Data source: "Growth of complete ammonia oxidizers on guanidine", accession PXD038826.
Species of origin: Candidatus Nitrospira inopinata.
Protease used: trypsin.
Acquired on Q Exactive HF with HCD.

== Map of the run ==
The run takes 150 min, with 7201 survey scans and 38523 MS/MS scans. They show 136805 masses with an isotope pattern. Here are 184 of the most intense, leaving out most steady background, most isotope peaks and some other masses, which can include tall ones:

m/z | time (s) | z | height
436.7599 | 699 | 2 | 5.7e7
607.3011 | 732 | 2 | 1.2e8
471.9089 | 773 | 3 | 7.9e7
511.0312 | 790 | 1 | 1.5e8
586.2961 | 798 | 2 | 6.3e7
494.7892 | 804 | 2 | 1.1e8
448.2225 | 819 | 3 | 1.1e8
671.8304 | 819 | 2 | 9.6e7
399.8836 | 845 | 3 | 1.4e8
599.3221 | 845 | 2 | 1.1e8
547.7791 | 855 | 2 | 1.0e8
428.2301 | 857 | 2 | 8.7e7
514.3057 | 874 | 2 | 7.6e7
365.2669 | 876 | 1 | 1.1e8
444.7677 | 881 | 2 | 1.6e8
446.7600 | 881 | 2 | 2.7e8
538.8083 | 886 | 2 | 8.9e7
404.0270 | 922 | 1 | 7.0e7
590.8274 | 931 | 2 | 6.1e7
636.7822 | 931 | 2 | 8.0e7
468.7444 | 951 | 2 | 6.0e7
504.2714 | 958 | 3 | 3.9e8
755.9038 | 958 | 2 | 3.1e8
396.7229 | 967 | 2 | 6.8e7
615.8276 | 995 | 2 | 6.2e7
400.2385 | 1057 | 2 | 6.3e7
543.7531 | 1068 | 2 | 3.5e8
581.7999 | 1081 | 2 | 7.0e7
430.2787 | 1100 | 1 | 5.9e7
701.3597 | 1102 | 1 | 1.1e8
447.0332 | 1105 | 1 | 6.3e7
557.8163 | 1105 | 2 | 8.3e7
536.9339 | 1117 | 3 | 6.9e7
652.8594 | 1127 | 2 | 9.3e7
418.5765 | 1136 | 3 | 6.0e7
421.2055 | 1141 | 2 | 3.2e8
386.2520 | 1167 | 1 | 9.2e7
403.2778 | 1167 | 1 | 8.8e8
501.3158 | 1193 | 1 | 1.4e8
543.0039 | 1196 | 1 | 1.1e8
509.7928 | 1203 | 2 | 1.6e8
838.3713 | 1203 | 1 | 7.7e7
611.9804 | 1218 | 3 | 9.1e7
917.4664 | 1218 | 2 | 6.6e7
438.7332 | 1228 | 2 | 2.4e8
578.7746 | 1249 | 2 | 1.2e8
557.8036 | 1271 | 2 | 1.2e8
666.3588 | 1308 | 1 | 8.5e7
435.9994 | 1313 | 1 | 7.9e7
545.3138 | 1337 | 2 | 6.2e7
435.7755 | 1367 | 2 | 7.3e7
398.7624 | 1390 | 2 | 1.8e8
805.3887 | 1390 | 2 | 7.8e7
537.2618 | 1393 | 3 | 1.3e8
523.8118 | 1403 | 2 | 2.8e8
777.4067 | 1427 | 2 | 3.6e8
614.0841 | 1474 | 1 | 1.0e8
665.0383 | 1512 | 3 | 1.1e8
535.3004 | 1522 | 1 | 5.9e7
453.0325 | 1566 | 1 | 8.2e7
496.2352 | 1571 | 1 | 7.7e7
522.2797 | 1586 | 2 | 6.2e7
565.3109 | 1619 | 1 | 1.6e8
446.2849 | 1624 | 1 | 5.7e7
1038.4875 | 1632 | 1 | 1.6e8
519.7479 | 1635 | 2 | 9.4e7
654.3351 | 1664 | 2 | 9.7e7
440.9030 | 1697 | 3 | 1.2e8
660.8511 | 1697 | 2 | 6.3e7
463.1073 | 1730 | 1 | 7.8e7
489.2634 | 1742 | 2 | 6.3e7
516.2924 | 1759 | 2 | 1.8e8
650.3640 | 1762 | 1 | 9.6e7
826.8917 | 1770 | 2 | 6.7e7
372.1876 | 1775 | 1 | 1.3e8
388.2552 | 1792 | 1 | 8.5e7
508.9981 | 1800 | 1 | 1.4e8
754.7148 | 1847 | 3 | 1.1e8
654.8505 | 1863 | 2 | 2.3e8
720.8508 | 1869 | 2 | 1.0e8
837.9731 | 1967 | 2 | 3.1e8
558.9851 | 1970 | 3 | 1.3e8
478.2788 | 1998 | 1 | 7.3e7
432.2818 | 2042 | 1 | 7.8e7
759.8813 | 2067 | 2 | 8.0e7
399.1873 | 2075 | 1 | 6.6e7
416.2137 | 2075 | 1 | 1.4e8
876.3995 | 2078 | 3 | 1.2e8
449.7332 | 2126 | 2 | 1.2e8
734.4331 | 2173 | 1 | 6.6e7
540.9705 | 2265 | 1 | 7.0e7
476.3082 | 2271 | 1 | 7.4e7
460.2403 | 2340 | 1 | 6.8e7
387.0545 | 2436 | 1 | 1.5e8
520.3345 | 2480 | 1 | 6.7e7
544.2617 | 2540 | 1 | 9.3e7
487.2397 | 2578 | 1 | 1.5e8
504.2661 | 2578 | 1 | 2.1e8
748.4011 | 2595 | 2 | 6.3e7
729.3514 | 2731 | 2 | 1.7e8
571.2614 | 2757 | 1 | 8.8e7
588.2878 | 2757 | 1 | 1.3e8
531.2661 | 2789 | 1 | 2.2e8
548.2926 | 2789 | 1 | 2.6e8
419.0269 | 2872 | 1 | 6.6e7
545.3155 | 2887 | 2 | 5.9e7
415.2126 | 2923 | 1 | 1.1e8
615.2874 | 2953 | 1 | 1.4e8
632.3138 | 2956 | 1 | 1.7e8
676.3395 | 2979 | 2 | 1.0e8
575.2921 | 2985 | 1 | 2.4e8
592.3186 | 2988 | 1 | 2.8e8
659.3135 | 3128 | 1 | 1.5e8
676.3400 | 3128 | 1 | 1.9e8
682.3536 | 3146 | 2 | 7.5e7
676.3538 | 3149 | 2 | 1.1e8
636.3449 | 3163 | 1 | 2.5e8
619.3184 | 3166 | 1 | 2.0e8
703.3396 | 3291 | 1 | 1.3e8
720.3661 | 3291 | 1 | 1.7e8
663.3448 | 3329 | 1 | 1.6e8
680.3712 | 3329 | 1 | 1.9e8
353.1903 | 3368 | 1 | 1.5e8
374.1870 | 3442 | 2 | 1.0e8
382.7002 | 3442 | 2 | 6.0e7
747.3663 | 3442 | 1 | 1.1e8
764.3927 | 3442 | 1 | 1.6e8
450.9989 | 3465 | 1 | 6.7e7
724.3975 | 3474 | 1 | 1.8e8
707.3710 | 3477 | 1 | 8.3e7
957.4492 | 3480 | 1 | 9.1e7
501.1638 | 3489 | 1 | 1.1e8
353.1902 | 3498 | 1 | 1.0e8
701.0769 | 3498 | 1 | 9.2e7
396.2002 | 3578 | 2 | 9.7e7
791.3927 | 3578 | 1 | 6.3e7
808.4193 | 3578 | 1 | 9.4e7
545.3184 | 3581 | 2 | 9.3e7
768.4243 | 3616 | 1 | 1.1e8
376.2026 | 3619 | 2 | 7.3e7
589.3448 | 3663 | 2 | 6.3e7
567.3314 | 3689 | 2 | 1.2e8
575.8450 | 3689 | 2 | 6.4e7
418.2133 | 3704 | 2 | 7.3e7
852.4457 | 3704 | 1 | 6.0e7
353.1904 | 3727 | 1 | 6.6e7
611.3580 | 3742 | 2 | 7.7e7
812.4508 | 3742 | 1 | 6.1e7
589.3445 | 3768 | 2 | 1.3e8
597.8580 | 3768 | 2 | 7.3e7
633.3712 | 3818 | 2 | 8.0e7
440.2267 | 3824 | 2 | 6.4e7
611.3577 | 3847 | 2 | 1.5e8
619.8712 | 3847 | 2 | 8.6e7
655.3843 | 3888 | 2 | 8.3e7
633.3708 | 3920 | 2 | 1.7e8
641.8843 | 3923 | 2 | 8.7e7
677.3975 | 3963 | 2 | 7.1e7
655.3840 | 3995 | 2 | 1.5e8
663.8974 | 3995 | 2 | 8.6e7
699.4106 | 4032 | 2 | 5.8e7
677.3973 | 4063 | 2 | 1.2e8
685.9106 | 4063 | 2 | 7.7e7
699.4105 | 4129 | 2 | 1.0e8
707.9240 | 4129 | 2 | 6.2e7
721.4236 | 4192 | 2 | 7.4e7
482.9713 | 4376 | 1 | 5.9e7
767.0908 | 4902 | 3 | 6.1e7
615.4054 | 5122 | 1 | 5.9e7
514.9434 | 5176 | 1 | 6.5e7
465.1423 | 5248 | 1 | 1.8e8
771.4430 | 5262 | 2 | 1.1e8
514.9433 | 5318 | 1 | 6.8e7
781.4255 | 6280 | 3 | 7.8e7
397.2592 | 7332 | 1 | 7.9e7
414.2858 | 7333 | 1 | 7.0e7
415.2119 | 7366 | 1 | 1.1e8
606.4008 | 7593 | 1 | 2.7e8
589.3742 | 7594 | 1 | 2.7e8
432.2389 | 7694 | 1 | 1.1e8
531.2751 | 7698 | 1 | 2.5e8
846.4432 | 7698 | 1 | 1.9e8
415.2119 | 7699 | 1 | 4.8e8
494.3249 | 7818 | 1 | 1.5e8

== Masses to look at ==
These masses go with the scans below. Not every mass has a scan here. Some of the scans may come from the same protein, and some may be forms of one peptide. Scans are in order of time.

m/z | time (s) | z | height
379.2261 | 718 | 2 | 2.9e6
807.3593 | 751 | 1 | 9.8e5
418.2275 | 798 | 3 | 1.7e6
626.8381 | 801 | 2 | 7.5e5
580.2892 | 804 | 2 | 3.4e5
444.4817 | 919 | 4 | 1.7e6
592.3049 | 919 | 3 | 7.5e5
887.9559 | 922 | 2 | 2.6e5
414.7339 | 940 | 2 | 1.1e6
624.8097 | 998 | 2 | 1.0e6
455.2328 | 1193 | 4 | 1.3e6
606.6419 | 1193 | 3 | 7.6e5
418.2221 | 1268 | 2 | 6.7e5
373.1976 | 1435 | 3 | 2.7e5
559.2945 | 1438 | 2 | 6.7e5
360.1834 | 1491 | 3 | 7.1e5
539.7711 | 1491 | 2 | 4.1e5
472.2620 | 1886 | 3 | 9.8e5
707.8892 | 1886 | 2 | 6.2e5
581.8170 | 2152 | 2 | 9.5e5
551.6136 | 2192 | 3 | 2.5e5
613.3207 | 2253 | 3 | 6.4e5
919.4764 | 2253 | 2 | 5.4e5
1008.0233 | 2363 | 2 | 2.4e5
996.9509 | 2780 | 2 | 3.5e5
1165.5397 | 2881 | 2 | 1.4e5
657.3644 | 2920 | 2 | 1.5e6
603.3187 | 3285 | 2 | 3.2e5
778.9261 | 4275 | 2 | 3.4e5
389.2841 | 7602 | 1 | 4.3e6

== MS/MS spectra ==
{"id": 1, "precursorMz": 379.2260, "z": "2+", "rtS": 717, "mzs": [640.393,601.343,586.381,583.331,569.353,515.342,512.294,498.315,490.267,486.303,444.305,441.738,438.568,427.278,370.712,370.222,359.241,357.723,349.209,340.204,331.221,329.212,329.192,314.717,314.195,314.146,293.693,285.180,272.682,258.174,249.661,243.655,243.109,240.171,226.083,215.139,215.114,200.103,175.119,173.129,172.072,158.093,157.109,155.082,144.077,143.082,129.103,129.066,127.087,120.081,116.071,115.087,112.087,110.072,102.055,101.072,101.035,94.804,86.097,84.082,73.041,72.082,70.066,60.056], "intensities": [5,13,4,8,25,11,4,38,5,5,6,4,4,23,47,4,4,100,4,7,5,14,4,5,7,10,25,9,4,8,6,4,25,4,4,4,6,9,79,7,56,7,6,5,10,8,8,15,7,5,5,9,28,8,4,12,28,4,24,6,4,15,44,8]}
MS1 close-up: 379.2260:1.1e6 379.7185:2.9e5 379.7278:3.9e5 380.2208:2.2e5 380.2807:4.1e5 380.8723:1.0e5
Peptide call: [+43.0058]-GAAALRR, probability 0.90
Peak assignments: 175.119: y1+ | 172.072: b2+ | 370.712: prec-NH3++ | 498.315: y4-NH3+ | 112.087: Imm-R-NH3 | 101.035: b1+ | 569.353: y5-NH3+ | 293.693: y5++ | 243.109: b3+ | 86.097: Imm-L/I | 427.278: y3-NH3+ | 329.212: y6++ | 515.342: y4+ | 314.146: b4+ | 144.077: a2+ | 285.180: y5-NH3++ | 115.087: int(AA-CO) | 258.174: y4++ | 143.082: int(AA) | 583.331: b6+ | 314.195: y2-NH3+ | 158.093: y1-NH3+ | 444.305: y3+ | 157.109: y1-H2O+ | 249.661: y4-NH3++ | 215.114: a3+ | 640.393: y6-NH3+ | 331.221: y2+ | 586.381: y5+ | 370.222: prec-H2O++ | 73.041: a1+

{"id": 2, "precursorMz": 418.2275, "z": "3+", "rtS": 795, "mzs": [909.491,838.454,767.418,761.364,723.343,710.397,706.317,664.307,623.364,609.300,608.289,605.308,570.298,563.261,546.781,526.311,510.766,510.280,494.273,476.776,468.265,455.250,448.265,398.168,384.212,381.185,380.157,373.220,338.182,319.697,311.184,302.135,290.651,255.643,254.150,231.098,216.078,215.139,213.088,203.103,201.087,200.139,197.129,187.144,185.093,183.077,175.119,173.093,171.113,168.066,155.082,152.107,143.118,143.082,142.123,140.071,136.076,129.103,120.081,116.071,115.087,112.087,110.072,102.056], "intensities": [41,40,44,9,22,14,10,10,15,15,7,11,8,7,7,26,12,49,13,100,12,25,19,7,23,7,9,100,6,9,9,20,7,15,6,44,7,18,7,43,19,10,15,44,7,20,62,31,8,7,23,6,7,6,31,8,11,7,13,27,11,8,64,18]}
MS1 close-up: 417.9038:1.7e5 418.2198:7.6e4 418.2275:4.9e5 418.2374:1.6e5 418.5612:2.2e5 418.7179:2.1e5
Peptide call: ITEAAGSLHPTR, probability 0.99
Peak assignments: 373.220: y3+ | 110.072: Imm-H | 175.119: y1+ | 510.280: y4+ | 231.098: int(TE) | 767.418: y7+ | 187.144: a2+ | 203.103: int(TE-CO) | 909.491: y9+ | 838.454: y8+ | 173.093: int(EA-CO) | 455.250: y9++ | 384.212: y7++ | 183.077: int(EA-H2O) | 302.135: int(TEA) | 201.087: int(EA) | 215.139: b2+ | 102.056: Imm-E | 255.643: y4++ | 197.129: b2-H2O+ | 623.364: y5+ | 710.397: y6+ | 510.766: y10-H2O++ | 115.087: int(AA-CO) | 112.087: Imm-R-NH3 | 570.298: y11++ | 213.088: int(TE-H2O) | 338.182: int(SLH) | 143.082: int(AA)

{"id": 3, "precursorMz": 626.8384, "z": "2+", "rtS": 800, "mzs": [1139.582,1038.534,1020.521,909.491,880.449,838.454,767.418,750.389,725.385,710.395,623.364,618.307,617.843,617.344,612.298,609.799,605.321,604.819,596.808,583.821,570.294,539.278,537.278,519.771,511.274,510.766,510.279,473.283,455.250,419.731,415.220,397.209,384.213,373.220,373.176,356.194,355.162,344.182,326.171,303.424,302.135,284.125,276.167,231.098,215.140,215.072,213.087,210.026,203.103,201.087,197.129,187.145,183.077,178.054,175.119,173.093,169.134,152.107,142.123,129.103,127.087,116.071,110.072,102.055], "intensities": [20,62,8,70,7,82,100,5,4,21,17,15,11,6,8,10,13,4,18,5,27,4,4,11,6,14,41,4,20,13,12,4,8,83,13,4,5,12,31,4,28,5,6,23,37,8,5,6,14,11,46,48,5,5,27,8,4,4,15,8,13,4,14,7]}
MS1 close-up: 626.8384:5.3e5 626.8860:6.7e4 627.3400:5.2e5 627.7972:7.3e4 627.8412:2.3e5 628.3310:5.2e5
Same neutral mass as scan 2, in a different charge state and at about the same time. Shared peaks include scan 2's y5+, y6+, y7+, y7++, y8+, y9+, y9++ and y11++.
Peptide call: ITEAAGSLHPTR, probability 0.99
Peak assignments: 767.418: y7+ | 373.220: y3+ | 838.454: y8+ | 909.491: y9+ | 1038.534: y10+ | 187.145: a2+ | 197.129: b2-H2O+ | 510.279: y4+ | 215.140: b2+ | 326.171: b3-H2O+ | 302.135: int(TEA) | 570.294: y11++ | 175.119: y1+ | 231.098: int(TE) | 710.395: y6+ | 455.250: y9++ | 1139.582: y11+ | 623.364: y5+ | 510.766: y10-H2O++ | 203.103: int(TE-CO) | 110.072: Imm-H | 419.731: y8++ | 415.220: b4+ | 344.182: b3+ | 201.087: int(EA) | 519.771: y10++ | 1020.521: y10-H2O+ | 173.093: int(EA-CO) | 612.298: b7-H2O+ | 384.213: y7++ | 102.055: Imm-E | 880.449: b9+ | 276.167: y2+ | 183.077: int(EA-H2O) | 213.087: int(TE-H2O) | 284.125: int(TEA-H2O) | 750.389: y7-NH3+ | 397.209: b4-H2O+ | 725.385: b8-H2O+ | 356.194: y3-NH3+

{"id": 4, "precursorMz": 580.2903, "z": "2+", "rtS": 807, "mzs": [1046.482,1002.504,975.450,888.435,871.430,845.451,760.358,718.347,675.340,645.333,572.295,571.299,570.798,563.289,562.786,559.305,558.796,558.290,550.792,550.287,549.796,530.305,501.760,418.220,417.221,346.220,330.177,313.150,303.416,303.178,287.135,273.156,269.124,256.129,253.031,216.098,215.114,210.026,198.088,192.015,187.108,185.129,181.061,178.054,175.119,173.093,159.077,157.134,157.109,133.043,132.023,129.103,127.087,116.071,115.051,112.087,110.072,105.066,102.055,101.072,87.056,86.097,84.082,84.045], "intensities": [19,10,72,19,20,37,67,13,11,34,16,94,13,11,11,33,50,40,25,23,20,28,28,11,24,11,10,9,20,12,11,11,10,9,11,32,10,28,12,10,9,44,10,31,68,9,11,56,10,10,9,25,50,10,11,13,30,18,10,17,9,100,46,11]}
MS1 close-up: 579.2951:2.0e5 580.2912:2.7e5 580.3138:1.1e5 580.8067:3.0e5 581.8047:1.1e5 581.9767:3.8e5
Peptide call: LASQDDLNQR, probability 0.99
Peak assignments: 86.097: Imm-L/I | 975.450: y8+ | 175.119: y1+ | 760.358: y6+ | 157.134: a2+ | 185.129: b2+ | 645.333: y5+ | 530.305: y4+ | 417.221: y3+ | 1046.482: y9+ | 101.072: Imm-Q | 112.087: Imm-R-NH3 | 303.178: y2+ | 84.045: Imm-Q-NH3 | 287.135: int(ASQ) | 157.109: y1-H2O+ | 269.124: int(ASQ-H2O) | 87.056: Imm-N

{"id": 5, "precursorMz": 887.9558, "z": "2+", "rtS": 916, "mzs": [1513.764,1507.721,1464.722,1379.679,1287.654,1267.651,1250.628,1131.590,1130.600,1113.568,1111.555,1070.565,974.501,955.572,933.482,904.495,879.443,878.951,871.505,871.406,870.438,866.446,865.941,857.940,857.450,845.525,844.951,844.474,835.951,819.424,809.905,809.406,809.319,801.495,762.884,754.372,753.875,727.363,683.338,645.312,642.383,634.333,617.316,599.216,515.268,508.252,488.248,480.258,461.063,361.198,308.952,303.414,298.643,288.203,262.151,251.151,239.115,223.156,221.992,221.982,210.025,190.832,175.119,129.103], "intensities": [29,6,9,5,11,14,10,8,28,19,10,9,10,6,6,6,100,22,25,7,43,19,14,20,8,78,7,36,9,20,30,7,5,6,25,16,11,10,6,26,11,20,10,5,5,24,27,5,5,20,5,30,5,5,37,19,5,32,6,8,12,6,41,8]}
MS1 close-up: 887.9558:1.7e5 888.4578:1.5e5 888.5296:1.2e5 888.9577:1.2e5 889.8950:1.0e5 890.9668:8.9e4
Peptide call: HIQEHPEFIRPESR, probability 0.99
Peak assignments: 879.443: prec-NH3++ | 175.119: y1+ | 262.151: y2+ | 223.156: a2+ | 1513.764: b12+ | 1130.600: y9+ | 488.248: y4+ | 645.312: b5+ | 762.884: y12++ | 508.252: b4+ | 878.951: prec-H2O++ | 361.198: b3-H2O+ | 634.333: y10++ | 819.424: y13++ | 251.151: b2+ | 754.372: y12-NH3++ | 1267.651: y10+ | 753.875: y12-H2O++ | 1287.654: b10+ | 617.316: a5+ | 1250.628: y10-NH3+ | 871.406: b7+ | 904.495: y7+ | 1507.721: y12-NH3+ | 1379.679: y11-NH3+ | 480.258: a4+

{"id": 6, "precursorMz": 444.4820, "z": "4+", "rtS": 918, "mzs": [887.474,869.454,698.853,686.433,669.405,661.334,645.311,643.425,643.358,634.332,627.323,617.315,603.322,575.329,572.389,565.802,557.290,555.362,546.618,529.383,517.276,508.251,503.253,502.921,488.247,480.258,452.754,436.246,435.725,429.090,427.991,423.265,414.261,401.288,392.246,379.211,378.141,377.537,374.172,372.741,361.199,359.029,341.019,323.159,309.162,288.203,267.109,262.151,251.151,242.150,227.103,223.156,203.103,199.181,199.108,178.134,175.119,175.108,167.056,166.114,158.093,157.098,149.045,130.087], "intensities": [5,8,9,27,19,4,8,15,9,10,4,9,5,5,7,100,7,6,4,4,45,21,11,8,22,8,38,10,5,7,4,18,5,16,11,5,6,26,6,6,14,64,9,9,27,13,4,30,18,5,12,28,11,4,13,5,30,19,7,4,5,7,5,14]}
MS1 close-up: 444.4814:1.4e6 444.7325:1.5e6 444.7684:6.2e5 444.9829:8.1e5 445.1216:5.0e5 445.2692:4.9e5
Same neutral mass as scan 5, in a different charge state and at about the same time. Shared peaks include that scan's b2+, b4+, b5+, y1+, y2+, y4+ and y10++.
Peptide call: HIQEHPEFIRPESR, probability 0.99
Peak assignments: 565.802: y9++ | 517.276: y8++ | 452.754: y7++ | 262.151: y2+ | 175.119: y1+ | 223.156: a2+ | 377.537: y9+++ | 488.247: y4+ | 508.251: b4+ | 251.151: b2+ | 361.199: b3-H2O+ | 199.108: int(PE-CO) | 227.103: int(PE) | 634.332: y10++ | 323.159: b5++ | 617.315: a5+ | 643.358: int(PEFIR) | 698.853: y11++ | 645.311: b5+ | 480.258: a4+ | 557.290: y9-NH3++ | 374.172: y3-NH3+ | 379.211: b3+ | 887.474: y7-NH3+ | 242.150: int(IQ) | 158.093: y1-NH3+ | 546.618: y13+++ | 267.109: int(EH) | 627.323: y5-NH3+

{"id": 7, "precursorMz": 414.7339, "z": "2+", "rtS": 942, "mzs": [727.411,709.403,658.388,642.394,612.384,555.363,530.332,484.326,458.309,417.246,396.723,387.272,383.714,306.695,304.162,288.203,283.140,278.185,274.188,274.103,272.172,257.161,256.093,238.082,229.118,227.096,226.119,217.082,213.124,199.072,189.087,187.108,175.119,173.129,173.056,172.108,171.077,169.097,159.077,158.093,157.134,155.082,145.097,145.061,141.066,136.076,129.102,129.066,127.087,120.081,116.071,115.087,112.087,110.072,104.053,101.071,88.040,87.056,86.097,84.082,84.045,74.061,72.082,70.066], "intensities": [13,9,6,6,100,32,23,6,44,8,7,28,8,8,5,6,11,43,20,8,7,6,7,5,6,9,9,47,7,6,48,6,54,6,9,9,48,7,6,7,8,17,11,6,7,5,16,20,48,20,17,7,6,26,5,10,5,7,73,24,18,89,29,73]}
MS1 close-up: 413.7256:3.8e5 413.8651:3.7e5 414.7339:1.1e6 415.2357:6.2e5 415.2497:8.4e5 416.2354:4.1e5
Peptide call: TDGPALVR, probability 0.99
Peak assignments: 612.384: y6+ | 74.061: a1+ | 86.097: Imm-L/I | 70.066: Imm-P | 175.119: y1+ | 127.087: int(GP-CO) | 189.087: a2+ | 217.082: b2+ | 458.309: y4+ | 278.185: y5++ | 555.363: y5+ | 72.082: Imm-V | 387.272: y3+ | 274.188: y2+ | 155.082: int(GP) | 727.411: y7+ | 226.119: int(GPA) | 709.403: y7-H2O+ | 173.056: int(DG) | 306.695: y6++ | 274.103: b3+ | 256.093: b3-H2O+ | 169.097: int(PA) | 158.093: y1-NH3+ | 145.061: int(DG-CO) | 112.087: Imm-R-NH3 | 257.161: y2-NH3+ | 199.072: b2-H2O+ | 88.040: Imm-D

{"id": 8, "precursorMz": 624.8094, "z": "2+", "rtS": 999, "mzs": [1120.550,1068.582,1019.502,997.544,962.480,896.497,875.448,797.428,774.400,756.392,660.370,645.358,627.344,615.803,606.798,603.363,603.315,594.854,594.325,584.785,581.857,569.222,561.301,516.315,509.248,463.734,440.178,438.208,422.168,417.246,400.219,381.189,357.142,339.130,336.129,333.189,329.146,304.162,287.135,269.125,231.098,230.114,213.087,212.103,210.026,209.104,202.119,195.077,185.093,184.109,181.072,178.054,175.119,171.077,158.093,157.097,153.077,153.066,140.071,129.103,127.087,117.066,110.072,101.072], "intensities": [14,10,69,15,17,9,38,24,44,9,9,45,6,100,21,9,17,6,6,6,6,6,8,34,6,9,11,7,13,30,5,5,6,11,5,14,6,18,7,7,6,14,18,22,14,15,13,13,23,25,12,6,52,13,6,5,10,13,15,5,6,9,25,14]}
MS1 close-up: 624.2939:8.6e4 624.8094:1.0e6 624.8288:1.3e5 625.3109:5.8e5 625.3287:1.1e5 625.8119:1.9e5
Peptide call: QTGSTEEVLER, probability 0.99
Peak assignments: 615.803: prec-H2O++ | 1019.502: y9+ | 175.119: y1+ | 645.358: y5+ | 774.400: y6+ | 875.448: y7+ | 516.315: y4+ | 417.246: y3+ | 212.103: b2-H2O+ | 213.087: b2-NH3+ | 304.162: y2+ | 962.480: y8+ | 230.114: b2+ | 1120.550: y10+ | 101.072: a1+ | 202.119: a2+ | 756.392: y6-H2O+ | 269.125: b3-H2O+ | 287.135: b3+ | 158.093: y1-NH3+ | 231.098: int(TE) | 357.142: b4-NH3+ | 627.344: y5-H2O+ | 400.219: y3-NH3+

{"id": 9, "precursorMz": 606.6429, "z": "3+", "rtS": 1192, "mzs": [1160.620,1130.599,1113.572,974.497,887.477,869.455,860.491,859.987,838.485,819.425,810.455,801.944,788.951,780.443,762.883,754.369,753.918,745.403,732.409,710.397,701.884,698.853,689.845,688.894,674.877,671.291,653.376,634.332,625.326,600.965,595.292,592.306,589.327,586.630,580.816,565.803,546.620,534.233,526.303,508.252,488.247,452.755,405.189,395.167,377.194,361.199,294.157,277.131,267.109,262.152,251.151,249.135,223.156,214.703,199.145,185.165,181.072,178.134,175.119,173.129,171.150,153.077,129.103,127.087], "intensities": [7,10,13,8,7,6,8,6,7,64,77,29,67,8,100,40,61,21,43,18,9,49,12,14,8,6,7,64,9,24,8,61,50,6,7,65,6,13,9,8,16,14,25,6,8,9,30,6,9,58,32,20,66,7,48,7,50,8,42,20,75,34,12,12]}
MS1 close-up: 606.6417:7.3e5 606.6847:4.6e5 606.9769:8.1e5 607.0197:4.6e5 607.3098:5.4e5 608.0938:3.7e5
Against scan 6, this peptide measures about 43.01 Da heavier. Recurring here: scan 6's y1+, y2+, y4+, y7++, y9++, y10++, y11++ and y13+++. Moved by the same mass: scan 6's b2+ to 294.157.
Peptide call: [+43.0058]-HIQEHPEFIRPESR, probability 0.85 / another sequence or form, probability 0.15
Peak assignments: 762.883: y12++ | 565.803: y9++ | 819.425: y13++ | 634.332: y10++ | 262.152: y2+ | 181.072: b1+ | 698.853: y11++ | 175.119: y1+ | 754.369: y12-NH3++ | 153.077: a1+ | 294.157: b2+ | 405.189: b3-NH3+ | 600.965: prec-NH3+++ | 488.247: y4+ | 452.755: y7++ | 1113.572: y9-NH3+ | 534.233: b4-NH3+ | 689.845: y11-H2O++ | 1130.599: y9+ | 267.109: int(EH) | 625.326: y10-H2O++ | 508.252: int(IQEH) | 887.477: y7-NH3+ | 395.167: int(QEH) | 671.291: b5-NH3+ | 546.620: y13+++

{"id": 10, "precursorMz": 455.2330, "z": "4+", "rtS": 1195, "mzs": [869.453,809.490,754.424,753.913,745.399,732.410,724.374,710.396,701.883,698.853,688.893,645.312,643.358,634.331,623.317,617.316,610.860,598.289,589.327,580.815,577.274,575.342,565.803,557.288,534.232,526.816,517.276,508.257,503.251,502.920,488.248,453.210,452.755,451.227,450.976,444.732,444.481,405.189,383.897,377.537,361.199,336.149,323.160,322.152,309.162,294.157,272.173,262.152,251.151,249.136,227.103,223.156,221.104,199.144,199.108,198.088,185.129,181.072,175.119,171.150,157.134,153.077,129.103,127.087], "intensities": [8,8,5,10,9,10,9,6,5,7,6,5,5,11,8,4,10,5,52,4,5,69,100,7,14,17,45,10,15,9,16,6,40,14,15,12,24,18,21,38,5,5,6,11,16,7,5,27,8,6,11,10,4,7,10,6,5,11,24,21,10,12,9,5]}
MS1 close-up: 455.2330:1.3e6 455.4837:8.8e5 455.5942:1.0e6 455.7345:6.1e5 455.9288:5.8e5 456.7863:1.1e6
Same neutral mass as scan 9, at another charge and at about the same time. Shared peaks include scan 9's b2+, y1+, y2+, y4+, y7++, y9++, y10++ and y11++.
Peptide call: [+43.0058]-HIQEHPEFIRPESR, probability 0.85 / another sequence or form, probability 0.15
Peak assignments: 565.803: y9++ | 517.276: y8++ | 452.755: y7++ | 377.537: y9+++ | 262.152: y2+ | 175.119: y1+ | 405.189: b3-NH3+ | 488.248: y4+ | 450.976: prec-NH3++++ | 451.227: prec-NH3++++ 13C | 534.232: b4-NH3+ | 153.077: a1+ | 634.331: y10++ | 227.103: int(PE) | 181.072: b1+ | 199.108: int(PE-CO) | 508.257: int(IQEH) | 557.288: y9-NH3++ | 698.853: y11++ | 294.157: b2+ | 336.149: b5-NH3++ | 643.358: int(PEFIR)

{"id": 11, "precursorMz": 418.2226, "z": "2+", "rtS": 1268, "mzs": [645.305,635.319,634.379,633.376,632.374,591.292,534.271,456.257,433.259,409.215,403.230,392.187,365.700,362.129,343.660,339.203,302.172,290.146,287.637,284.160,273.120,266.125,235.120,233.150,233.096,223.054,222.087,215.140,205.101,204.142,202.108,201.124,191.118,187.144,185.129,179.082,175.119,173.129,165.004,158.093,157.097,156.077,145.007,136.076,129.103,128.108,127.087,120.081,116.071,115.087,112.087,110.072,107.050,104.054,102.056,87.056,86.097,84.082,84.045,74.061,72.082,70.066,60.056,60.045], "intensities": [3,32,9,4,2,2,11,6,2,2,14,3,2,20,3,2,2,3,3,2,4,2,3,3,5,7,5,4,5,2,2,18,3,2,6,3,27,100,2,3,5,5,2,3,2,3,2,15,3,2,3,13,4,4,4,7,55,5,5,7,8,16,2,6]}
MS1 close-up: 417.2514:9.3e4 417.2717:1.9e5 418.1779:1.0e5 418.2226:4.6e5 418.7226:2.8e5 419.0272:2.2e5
Peptide call: SLTMIDR, probability 0.98
Peak assignments: 173.129: a2+ | 86.097: Imm-L/I | 635.319: y5+ | 175.119: y1+ | 201.124: b2+ | 403.230: y3+ | 534.271: y4+ | 74.061: Imm-T | 60.045: a1+ | 233.096: int(TM) | 205.101: int(TM-CO) | 215.140: int(LT) | 104.054: Imm-M | 273.120: y2-NH3+ | 290.146: y2+ | 158.093: y1-NH3+ | 112.087: Imm-R-NH3 | 409.215: prec-H2O++ | 302.172: b3+ | 187.144: int(LT-CO) | 365.700: y6-H2O++ | 284.160: b3-H2O+

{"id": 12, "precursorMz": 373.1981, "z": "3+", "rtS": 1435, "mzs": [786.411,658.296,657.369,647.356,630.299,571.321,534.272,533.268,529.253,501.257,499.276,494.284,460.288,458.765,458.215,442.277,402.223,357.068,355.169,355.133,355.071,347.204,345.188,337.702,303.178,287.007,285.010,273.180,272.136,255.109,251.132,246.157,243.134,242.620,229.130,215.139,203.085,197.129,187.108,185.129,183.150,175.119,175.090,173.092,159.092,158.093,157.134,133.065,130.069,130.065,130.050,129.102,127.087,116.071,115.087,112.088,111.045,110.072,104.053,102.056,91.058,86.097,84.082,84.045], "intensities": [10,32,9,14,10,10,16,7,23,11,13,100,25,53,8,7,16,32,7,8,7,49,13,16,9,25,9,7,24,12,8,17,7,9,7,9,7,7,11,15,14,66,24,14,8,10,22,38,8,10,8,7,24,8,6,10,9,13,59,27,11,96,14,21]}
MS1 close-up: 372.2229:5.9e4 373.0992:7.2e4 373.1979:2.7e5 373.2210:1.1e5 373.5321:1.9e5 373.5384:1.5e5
Peptide call: DRWAELTAR, probability 0.99
Peak assignments: 86.097: Imm-L/I | 175.119: y1+ | 347.204: y3+ | 658.296: b5+ | 102.056: Imm-E | 460.288: y4+ | 272.136: b2+ | 529.253: b4+ | 84.045: Imm-E-H2O | 246.157: y2+ | 255.109: b2-NH3+ | 501.257: a4+ | 112.088: Imm-R-NH3 | 571.321: y5-H2O+ | 630.299: a5+ | 158.093: y1-NH3+ | 458.215: b3+ | 159.092: Imm-W | 229.130: y2-NH3+ | 442.277: y4-H2O+

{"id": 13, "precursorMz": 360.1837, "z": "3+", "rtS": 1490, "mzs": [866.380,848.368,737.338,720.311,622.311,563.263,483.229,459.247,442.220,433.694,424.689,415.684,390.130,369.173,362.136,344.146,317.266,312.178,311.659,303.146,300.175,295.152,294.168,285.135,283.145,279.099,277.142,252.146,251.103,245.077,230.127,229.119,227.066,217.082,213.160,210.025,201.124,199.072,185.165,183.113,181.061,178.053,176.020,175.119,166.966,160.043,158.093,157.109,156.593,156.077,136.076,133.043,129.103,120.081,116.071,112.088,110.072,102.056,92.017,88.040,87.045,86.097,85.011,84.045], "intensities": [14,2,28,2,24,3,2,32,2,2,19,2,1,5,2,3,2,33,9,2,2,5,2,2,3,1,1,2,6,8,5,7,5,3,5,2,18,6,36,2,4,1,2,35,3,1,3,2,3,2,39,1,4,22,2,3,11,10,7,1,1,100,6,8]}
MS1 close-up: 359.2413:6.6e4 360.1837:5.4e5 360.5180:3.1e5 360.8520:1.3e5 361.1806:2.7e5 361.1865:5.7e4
Peptide call: LVEDYFHR, probability 0.99
Peak assignments: 86.097: Imm-L/I | 136.076: Imm-Y | 185.165: a2+ | 175.119: y1+ | 312.178: y2+ | 459.247: y3+ | 737.338: y5+ | 622.311: y4+ | 120.081: Imm-F | 424.689: y6-H2O++ | 201.124: int(VE-CO) | 866.380: y6+ | 110.072: Imm-H | 102.056: Imm-E | 311.659: y4++ | 245.077: int(ED) | 84.045: Imm-E-H2O | 229.119: int(VE) | 251.103: int(DY-CO) | 369.173: y5++ | 295.152: y2-NH3+ | 227.066: int(ED-H2O) | 213.160: b2+ | 230.127: y3++ | 156.593: y2++ | 344.146: int(VED) | 112.088: Imm-R-NH3 | 217.082: int(ED-CO) | 158.093: y1-NH3+ | 285.135: int(FH) | 294.168: y2-H2O+ | 442.220: y3-NH3+ | 433.694: y6++ | 720.311: y5-NH3+ | 848.368: y6-H2O+ | 483.229: y7++ | 303.146: y4-NH3++ | 157.109: y1-H2O+ | 88.040: Imm-D | 279.099: int(DY)

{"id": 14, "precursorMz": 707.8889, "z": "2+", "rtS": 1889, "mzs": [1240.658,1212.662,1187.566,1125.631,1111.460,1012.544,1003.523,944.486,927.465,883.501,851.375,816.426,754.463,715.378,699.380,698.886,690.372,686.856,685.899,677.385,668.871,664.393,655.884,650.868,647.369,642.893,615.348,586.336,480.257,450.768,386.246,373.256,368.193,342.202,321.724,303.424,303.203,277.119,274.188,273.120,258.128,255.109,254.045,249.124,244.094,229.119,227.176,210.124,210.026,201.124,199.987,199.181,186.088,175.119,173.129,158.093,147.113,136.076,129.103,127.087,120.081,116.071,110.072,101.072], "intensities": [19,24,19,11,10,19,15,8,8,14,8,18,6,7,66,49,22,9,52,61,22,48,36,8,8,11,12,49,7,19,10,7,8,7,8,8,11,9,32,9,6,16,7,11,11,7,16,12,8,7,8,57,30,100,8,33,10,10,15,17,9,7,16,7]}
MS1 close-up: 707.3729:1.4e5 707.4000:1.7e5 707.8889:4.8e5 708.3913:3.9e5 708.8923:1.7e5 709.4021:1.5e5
Peptide call: NASLEEELRVVR, probability 0.99
Peak assignments: 175.119: y1+ | 699.380: prec-NH3++ | 698.886: prec-H2O++ | 158.093: a2+ | 274.188: y2+ | 186.088: b2+ | 1212.662: y10-NH3+ | 1012.544: y8-NH3+ | 1240.658: b11+ | 450.768: y7++ | 255.109: b3-H2O+ | 883.501: y7-NH3+ | 615.348: y10++ | 1125.631: y9-NH3+ | 386.246: y6++ | 273.120: b3+ | 173.129: int(SL-CO) | 650.868: y11++ | 368.193: b4-H2O+ | 373.256: y3+ | 201.124: int(SL) | 754.463: y6-NH3+

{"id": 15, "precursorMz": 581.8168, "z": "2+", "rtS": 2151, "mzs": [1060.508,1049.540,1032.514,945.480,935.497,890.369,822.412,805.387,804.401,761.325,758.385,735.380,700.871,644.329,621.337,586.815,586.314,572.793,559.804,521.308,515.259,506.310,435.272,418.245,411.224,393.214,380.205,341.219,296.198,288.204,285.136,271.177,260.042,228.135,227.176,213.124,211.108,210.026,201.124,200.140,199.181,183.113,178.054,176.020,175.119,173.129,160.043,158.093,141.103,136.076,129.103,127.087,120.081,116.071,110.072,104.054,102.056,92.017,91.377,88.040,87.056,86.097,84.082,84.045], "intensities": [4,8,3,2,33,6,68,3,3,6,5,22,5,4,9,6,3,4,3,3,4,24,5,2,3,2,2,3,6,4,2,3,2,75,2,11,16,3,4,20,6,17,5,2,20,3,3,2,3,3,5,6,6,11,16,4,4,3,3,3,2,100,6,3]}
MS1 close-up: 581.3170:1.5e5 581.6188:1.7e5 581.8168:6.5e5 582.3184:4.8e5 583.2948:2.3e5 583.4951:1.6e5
Peptide call: LNISNDAFIR, probability 0.99
Peak assignments: 86.097: Imm-L/I | 228.135: b2+ | 822.412: y7+ | 935.497: y8+ | 506.310: y4+ | 735.380: y6+ | 200.140: a2+ | 175.119: y1+ | 183.113: int(IS-H2O) | 211.108: b2-NH3+ | 621.337: y5+ | 1049.540: y9+ | 120.081: Imm-F | 435.272: y3+ | 288.204: y2+ | 201.124: int(IS) | 411.224: b4-NH3+ | 805.387: y7-NH3+ | 341.219: b3+ | 1032.514: y9-NH3+ | 88.040: Imm-D | 804.401: y7-H2O+ | 271.177: y2-NH3+ | 173.129: int(IS-CO) | 158.093: y1-NH3+ | 87.056: Imm-N | 418.245: y3-NH3+

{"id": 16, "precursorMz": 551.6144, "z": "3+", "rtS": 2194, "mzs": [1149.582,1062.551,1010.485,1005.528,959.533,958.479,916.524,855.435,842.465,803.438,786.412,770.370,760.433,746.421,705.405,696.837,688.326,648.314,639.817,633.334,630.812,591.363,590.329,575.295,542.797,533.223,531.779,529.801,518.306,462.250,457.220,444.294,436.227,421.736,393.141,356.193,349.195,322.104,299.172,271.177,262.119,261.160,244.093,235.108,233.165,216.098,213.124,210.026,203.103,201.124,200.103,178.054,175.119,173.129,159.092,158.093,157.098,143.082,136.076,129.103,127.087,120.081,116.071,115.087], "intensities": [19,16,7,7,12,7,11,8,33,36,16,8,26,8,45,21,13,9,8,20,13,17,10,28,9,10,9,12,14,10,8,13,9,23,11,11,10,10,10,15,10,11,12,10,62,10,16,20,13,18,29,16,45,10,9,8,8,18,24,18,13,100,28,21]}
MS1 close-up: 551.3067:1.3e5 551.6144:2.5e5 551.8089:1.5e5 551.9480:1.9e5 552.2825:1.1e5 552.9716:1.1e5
Peptide call: LFNESGYHNFGLVR, probability 0.99
Peak assignments: 120.081: Imm-F | 233.165: a2+ | 175.119: y1+ | 705.405: y6+ | 842.465: y7+ | 575.295: y10++ | 136.076: Imm-Y | 421.736: y7++ | 696.837: y12++ | 1149.582: y10+ | 591.363: y5+ | 1062.551: y9+ | 688.326: y12-NH3++ | 630.812: y11-H2O++ | 444.294: y4+ | 244.093: int(NE) | 261.160: b2+ | 216.098: int(NE-CO) | 262.119: int(FN) | 531.779: y9++ | 639.817: y11++ | 770.370: y13++ | 158.093: y1-NH3+ | 1005.528: y8+

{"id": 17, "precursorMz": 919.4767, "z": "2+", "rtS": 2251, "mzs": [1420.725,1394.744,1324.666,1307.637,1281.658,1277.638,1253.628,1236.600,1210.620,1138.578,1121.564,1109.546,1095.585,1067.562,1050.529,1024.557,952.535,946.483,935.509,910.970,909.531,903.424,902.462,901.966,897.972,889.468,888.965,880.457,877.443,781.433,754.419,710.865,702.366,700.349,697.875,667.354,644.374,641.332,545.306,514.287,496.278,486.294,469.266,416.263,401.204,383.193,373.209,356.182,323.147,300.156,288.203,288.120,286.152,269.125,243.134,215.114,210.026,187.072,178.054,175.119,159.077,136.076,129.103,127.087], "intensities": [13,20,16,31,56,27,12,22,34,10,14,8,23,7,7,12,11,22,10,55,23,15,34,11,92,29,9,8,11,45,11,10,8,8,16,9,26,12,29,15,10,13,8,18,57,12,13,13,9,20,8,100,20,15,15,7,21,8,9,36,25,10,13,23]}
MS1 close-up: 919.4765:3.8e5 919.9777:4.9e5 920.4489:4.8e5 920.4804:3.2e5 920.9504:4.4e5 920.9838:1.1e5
Peptide call: TGELLADADK[+43.0058]HVEQLR, probability 0.90
Peak assignments: 288.120: b3+ | 401.204: b4+ | 910.970: prec-NH3++ | 781.433: y6+ | 175.119: y1+ | 1307.637: y11-NH3+ | 545.306: y4+ | 644.374: y5+ | 159.077: b2+ | 1236.600: y10-NH3+ | 300.156: int(GEL) | 416.263: y3+ | 1324.666: y11+ | 243.134: int(EL) | 514.287: b5+ | 1121.564: y9-NH3+ | 486.294: a5+ | 1420.725: y12-NH3+ | 373.209: a4+ | 383.193: b4-H2O+ | 1253.628: y10+ | 952.535: y7+ | 710.865: y12-NH3++ | 935.509: y7-NH3+ | 496.278: b5-H2O+ | 700.349: b7+ | 187.072: int(GE) | 288.203: y2+ | 1067.562: y8+ | 1050.529: y8-NH3+

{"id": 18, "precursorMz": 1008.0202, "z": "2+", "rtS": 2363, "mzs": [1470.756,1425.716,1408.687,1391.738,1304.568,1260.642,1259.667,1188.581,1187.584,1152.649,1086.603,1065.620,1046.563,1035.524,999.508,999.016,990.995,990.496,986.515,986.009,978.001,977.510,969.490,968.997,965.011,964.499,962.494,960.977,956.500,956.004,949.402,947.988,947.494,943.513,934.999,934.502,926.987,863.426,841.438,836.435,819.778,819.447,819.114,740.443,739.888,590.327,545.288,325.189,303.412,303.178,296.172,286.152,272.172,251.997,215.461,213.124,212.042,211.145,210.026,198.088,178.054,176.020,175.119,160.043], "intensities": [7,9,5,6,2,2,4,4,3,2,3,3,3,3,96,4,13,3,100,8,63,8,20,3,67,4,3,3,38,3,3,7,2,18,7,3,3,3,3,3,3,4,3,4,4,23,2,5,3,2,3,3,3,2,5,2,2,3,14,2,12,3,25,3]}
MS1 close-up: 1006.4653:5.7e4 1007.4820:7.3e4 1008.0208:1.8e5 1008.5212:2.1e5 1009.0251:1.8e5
Peptide call: [+43.0058]-RIMTPNPVTVASDTSVQR, probability 0.35 / another sequence or form, probability 0.65
Peak assignments: 999.508: prec-NH3++ | 175.119: y1+ | 590.327: y5+ | 1425.716: b13+ | 1470.756: y14+ | 1408.687: b13-NH3+ | 1259.667: y12+ | 999.016: prec-H2O++ | 296.172: b2-NH3+ | 863.426: y8+ | 934.502: b8-H2O+ | 286.152: y2-NH3+ | 962.494: y9+ | 303.178: y2+ | 545.288: b4+

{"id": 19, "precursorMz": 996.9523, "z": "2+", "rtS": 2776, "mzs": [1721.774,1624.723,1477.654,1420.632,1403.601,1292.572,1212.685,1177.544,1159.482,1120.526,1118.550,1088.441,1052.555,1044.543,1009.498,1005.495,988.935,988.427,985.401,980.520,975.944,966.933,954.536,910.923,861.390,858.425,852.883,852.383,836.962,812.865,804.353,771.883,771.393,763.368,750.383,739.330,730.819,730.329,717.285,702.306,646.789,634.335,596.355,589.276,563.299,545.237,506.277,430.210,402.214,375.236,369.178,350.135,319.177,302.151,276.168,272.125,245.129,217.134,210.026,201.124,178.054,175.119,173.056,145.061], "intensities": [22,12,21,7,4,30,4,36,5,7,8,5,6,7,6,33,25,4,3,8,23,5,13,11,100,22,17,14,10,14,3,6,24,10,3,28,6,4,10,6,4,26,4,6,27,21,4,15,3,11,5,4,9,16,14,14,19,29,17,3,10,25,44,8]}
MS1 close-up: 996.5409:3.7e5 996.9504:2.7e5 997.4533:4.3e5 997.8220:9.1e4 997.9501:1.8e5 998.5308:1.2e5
Peptide call: [+43.0058]-EVPFGQDGDFSHAGMVTR, probability 0.90
Peak assignments: 861.390: y16++ | 173.056: b1+ | 1177.544: y11+ | 1005.495: y9+ | 1292.572: y12+ | 217.134: int(PF-CO) | 739.330: y14++ | 563.299: y5+ | 634.335: y6+ | 175.119: y1+ | 771.393: y7+ | 1721.774: y16+ | 858.425: y8+ | 545.237: int(PFGQD) | 1477.654: y14+ | 245.129: int(PF) | 852.883: y16-NH3++ | 302.151: int(PFG) | 430.210: int(PFGQ) | 812.865: y15++ | 272.125: b2+ | 852.383: y16-H2O++ | 276.168: y2+ | 1624.723: y15+ | 910.923: y17++ | 375.236: y3+ | 145.061: a1+ | 1120.526: y10+ | 1420.632: y13+ | 589.276: y11++ | 702.306: y13-NH3++ | 730.819: y14-NH3++ | 369.178: b3+ | 1403.601: y13-NH3+ | 506.277: y4+ | 988.427: prec-NH3++ | 646.789: y12++ | 730.329: y14-H2O++ | 350.135: int(DFS) | 201.124: int(VT) | 804.353: y15-NH3++

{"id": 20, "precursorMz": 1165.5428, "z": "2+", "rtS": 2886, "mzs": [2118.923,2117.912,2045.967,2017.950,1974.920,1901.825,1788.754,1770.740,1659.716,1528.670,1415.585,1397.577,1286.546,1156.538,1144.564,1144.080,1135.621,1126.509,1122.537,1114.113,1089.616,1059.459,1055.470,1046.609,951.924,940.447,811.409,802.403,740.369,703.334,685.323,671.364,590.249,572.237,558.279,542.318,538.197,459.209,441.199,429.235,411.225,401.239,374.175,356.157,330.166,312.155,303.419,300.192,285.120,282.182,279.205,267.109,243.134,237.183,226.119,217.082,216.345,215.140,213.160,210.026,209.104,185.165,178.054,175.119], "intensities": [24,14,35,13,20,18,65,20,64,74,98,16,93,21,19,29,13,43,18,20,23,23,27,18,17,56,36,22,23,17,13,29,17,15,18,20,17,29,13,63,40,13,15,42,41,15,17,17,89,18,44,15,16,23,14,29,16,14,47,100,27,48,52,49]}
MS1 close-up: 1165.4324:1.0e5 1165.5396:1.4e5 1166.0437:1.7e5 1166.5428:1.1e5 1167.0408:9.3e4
Peptide call: VISEIEMLEC[+57.0215]ADEAREVAHE, probability 0.99
Peak assignments: 1415.585: y12+ | 1286.546: y11+ | 285.120: y2+ | 1528.670: y13+ | 1788.754: y15+ | 1659.716: y14+ | 429.235: b4+ | 940.447: y8+ | 185.165: a2+ | 213.160: b2+ | 1126.509: y10+ | 356.157: y3+ | 330.166: int(ISE) | 411.225: b4-H2O+ | 811.409: y7+ | 2045.967: b18+ | 671.364: b6+ | 459.209: int(SEIE) | 217.082: int(SE) | 1055.470: y9+ | 209.104: int(AH) | 2118.923: y18+ 13C | 740.369: y6+ | 1059.459: y18++ | 802.403: b7+ | 1156.538: prec-H2O++ | 542.318: b5+ | 1974.920: b17+ | 1770.740: y15-H2O+ | 1901.825: y16+ | 282.182: b3-H2O+ | 300.192: b3+ | 1397.577: y12-H2O+ | 243.134: int(EI) | 312.155: int(ISE-H2O) | 267.109: y2-H2O+ | 374.175: int(IEM) | 215.140: int(EI-CO) | 2117.912: y18+ | 401.239: a4+ | 2017.950: a18+

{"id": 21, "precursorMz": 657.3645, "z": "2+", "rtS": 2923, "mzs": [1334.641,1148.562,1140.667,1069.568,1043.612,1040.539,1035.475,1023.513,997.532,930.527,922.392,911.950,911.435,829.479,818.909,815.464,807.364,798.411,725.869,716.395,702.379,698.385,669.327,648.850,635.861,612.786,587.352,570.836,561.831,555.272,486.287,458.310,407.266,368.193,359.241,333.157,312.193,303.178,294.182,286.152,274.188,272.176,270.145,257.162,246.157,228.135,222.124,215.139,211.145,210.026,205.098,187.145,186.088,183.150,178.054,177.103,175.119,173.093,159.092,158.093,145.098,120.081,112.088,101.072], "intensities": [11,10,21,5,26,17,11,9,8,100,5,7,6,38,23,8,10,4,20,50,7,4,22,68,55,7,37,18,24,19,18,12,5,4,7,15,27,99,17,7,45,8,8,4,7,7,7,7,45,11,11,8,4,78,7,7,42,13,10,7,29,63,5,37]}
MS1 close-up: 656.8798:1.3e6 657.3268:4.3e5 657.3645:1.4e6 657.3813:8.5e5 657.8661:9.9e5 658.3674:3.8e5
Peptide call: [+43.0058]-ALDRLDALEVR, probability 0.85 / another sequence or form, probability 0.15
Peak assignments: 648.850: prec-NH3++ | 274.188: y2+ | 175.119: y1+ | 587.352: y5+ | 486.287: y8++ | 1040.539: b9+ | 294.182: y5++ | 1023.513: b9-NH3+ | 815.464: y7+ | 702.379: y6+ | 228.135: b2+ | 158.093: y1-NH3+ | 112.088: Imm-R-NH3 | 1069.568: y9-NH3+ | 257.162: y2-NH3+ | 798.411: b7+

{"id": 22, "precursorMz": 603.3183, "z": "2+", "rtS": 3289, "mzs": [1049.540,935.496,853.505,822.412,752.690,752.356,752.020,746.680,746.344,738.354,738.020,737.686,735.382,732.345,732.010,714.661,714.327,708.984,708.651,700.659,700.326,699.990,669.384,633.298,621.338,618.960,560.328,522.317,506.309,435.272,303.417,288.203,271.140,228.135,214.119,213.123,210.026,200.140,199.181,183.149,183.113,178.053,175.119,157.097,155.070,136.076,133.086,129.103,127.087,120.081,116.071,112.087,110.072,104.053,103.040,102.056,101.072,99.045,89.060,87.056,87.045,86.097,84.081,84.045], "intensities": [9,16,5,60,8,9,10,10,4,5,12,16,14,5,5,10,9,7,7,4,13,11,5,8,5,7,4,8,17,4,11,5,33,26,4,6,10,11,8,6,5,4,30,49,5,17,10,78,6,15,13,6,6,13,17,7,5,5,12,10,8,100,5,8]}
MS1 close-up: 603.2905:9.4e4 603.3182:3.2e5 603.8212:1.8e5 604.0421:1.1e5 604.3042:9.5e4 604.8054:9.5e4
Relative to scan 15, the neutral mass is about 43.00 Da heavier. The peaks in common include scan 15's y2+, y3+, y4+, y5+, y6+, y7+, y8+ and y9+. Moved by the same mass: scan 15's b2+ to 271.140.
Peptide call: [+43.0058]-LNISNDAFIR, probability 0.90
Peak assignments: 86.097: Imm-L/I | 129.103: a1+ | 822.412: y7+ | 157.097: b1+ | 271.140: b2+ | 175.119: y1+ | 228.135: int(NI) | 506.309: y4+ | 935.496: y8+ | 120.081: Imm-F | 735.382: y6+ | 700.326: b6+ | 200.140: int(NI-CO) | 87.056: Imm-N | 1049.540: y9+ | 112.087: Imm-R-NH3 | 288.203: y2+ | 621.338: y5+ | 435.272: y3+

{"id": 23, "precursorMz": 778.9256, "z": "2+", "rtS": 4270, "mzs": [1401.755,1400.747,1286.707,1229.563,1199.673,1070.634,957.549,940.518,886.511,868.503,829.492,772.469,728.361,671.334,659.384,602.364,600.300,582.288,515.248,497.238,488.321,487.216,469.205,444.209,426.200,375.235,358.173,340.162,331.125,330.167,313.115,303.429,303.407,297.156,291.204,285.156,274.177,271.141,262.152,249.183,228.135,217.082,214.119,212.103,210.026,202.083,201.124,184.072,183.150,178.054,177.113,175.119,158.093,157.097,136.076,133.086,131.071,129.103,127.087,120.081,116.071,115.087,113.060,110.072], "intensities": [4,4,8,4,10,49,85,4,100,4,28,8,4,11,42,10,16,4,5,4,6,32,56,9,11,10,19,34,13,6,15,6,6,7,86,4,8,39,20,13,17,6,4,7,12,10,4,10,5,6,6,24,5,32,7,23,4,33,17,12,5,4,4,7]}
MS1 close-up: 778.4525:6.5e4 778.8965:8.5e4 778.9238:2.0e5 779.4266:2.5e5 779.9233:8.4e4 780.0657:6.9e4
Peptide call: [+43.0058]-INSELAGGLGNLLSR, probability 0.90
Peak assignments: 886.511: y9+ | 957.549: y10+ | 469.205: b4-H2O+ | 1070.634: y11+ | 659.384: y6+ | 271.141: b2+ | 340.162: b3-H2O+ | 129.103: a1+ | 157.097: b1+ | 487.216: b4+ | 829.492: y8+ | 175.119: y1+ | 262.152: y2+ | 358.173: b3+ | 228.135: int(NL) | 600.300: b5+ | 313.115: int(NSE-H2O) | 331.125: int(NSE) | 671.334: b6+ | 602.364: y5+ | 202.083: int(NS) | 184.072: int(NS-H2O) | 1199.673: y12+ | 375.235: y3+ | 444.209: int(NSEL) | 1286.707: y13+ | 772.469: y7+ | 488.321: y4+ | 217.082: int(SE) | 330.167: int(SEL) | 158.093: y1-NH3+ | 940.518: y10-NH3+ | 1401.755: y14+ 13C | 201.124: int(LS) | 1400.747: y14+ | 868.503: y9-H2O+ | 285.156: int(LGN) | 582.288: b5-H2O+ | 728.361: b7+

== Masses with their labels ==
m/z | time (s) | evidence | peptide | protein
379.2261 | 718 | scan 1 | [+43.0058]-GAAALRR | Phosphodiesterase/alkaline phosphatase D (A0A0S4KUR1)
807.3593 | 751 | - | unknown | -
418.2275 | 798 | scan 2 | ITEAAGSLHPTR | Phosphodiesterase/alkaline phosphatase D (A0A0S4KUR1)
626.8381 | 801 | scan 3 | ITEAAGSLHPTR | Phosphodiesterase/alkaline phosphatase D (A0A0S4KUR1)
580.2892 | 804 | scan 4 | LASQDDLNQR | Putative Cell division protein ZapB (A0A0S4KPK6)
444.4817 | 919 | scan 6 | HIQEHPEFIRPESR | metG
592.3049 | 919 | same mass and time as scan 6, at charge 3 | HIQEHPEFIRPESR | metG
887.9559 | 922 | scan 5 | HIQEHPEFIRPESR | metG
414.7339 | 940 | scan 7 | TDGPALVR | Phosphodiesterase/alkaline phosphatase D (A0A0S4KUR1)
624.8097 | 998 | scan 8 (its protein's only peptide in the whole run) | QTGSTEEVLER | Putative Lipopolysaccharide biosynthesis protein (A0A0S4KLZ3) (rests on one peptide)
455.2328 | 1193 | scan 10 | [+43.0058]-HIQEHPEFIRPESR | metG
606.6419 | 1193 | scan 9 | [+43.0058]-HIQEHPEFIRPESR | metG
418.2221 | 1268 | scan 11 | SLTMIDR | metG
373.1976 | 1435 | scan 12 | DRWAELTAR | CBS domain-containing protein (A0A0S4KWY4)
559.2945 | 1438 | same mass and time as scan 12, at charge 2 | DRWAELTAR | CBS domain-containing protein (A0A0S4KWY4)
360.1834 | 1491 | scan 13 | LVEDYFHR | CBS domain-containing protein (A0A0S4KWY4)
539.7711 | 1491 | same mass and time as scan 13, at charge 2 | LVEDYFHR | CBS domain-containing protein (A0A0S4KWY4)
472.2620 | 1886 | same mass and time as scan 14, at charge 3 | NASLEEELRVVR | Putative Cell division protein ZapB (A0A0S4KPK6)
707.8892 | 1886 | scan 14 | NASLEEELRVVR | Putative Cell division protein ZapB (A0A0S4KPK6)
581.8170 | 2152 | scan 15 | LNISNDAFIR | metG
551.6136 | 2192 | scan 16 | LFNESGYHNFGLVR | Phosphodiesterase/alkaline phosphatase D (A0A0S4KUR1)
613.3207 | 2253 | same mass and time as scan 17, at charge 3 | TGELLADADK[+43.0058]HVEQLR | metG
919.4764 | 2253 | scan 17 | TGELLADADK[+43.0058]HVEQLR | metG
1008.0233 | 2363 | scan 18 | [+43.0058]-RIMTPNPVTVASDTSVQR (only a guess) | CBS domain-containing protein (A0A0S4KWY4), if the peptide is right
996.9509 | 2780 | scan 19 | [+43.0058]-EVPFGQDGDFSHAGMVTR | metG
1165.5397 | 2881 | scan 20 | VISEIEMLEC[+57.0215]ADEAREVAHE | Putative Cell division protein ZapB (A0A0S4KPK6)
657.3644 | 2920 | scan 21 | [+43.0058]-ALDRLDALEVR | Putative Cell division protein ZapB (A0A0S4KPK6)
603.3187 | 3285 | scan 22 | [+43.0058]-LNISNDAFIR | metG
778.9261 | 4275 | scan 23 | [+43.0058]-INSELAGGLGNLLSR | metG
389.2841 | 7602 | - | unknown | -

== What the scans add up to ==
- Scans 1, 2, 3, 7 and 16: 4 peptides of Phosphodiesterase/alkaline phosphatase D (NITINOP_1902, A0A0S4KUR1, Candidatus Nitrospira). These scans cover residues 65-72, 236-242 and 440-465 of its 491 residues.
- Scans 4, 14, 20 and 21: 4 peptides of Putative Cell division protein ZapB (NITINOP_1396, A0A0S4KPK6, Candidatus Nitrospira). These scans cover residues 2-12, 27-38, 41-50 and 65-84 of its 84 residues.
- Scans 5, 6, 9, 10, 11, 15, 17, 19, 22 and 23: 6 peptides of Methionine--tRNA ligase (metG, A0A0S4KXQ8, Candidatus Nitrospira). These scans cover residues 87-96, 175-188, 331-370 and 395-410 of its 660 residues.
- Scans 12 and 13: 2 peptides of CBS domain-containing protein (NITINOP_2750, A0A0S4KWY4, Candidatus Nitrospira). These scans cover residues 367-374 and 403-411 of its 475 residues. Scan 18 may belong here too.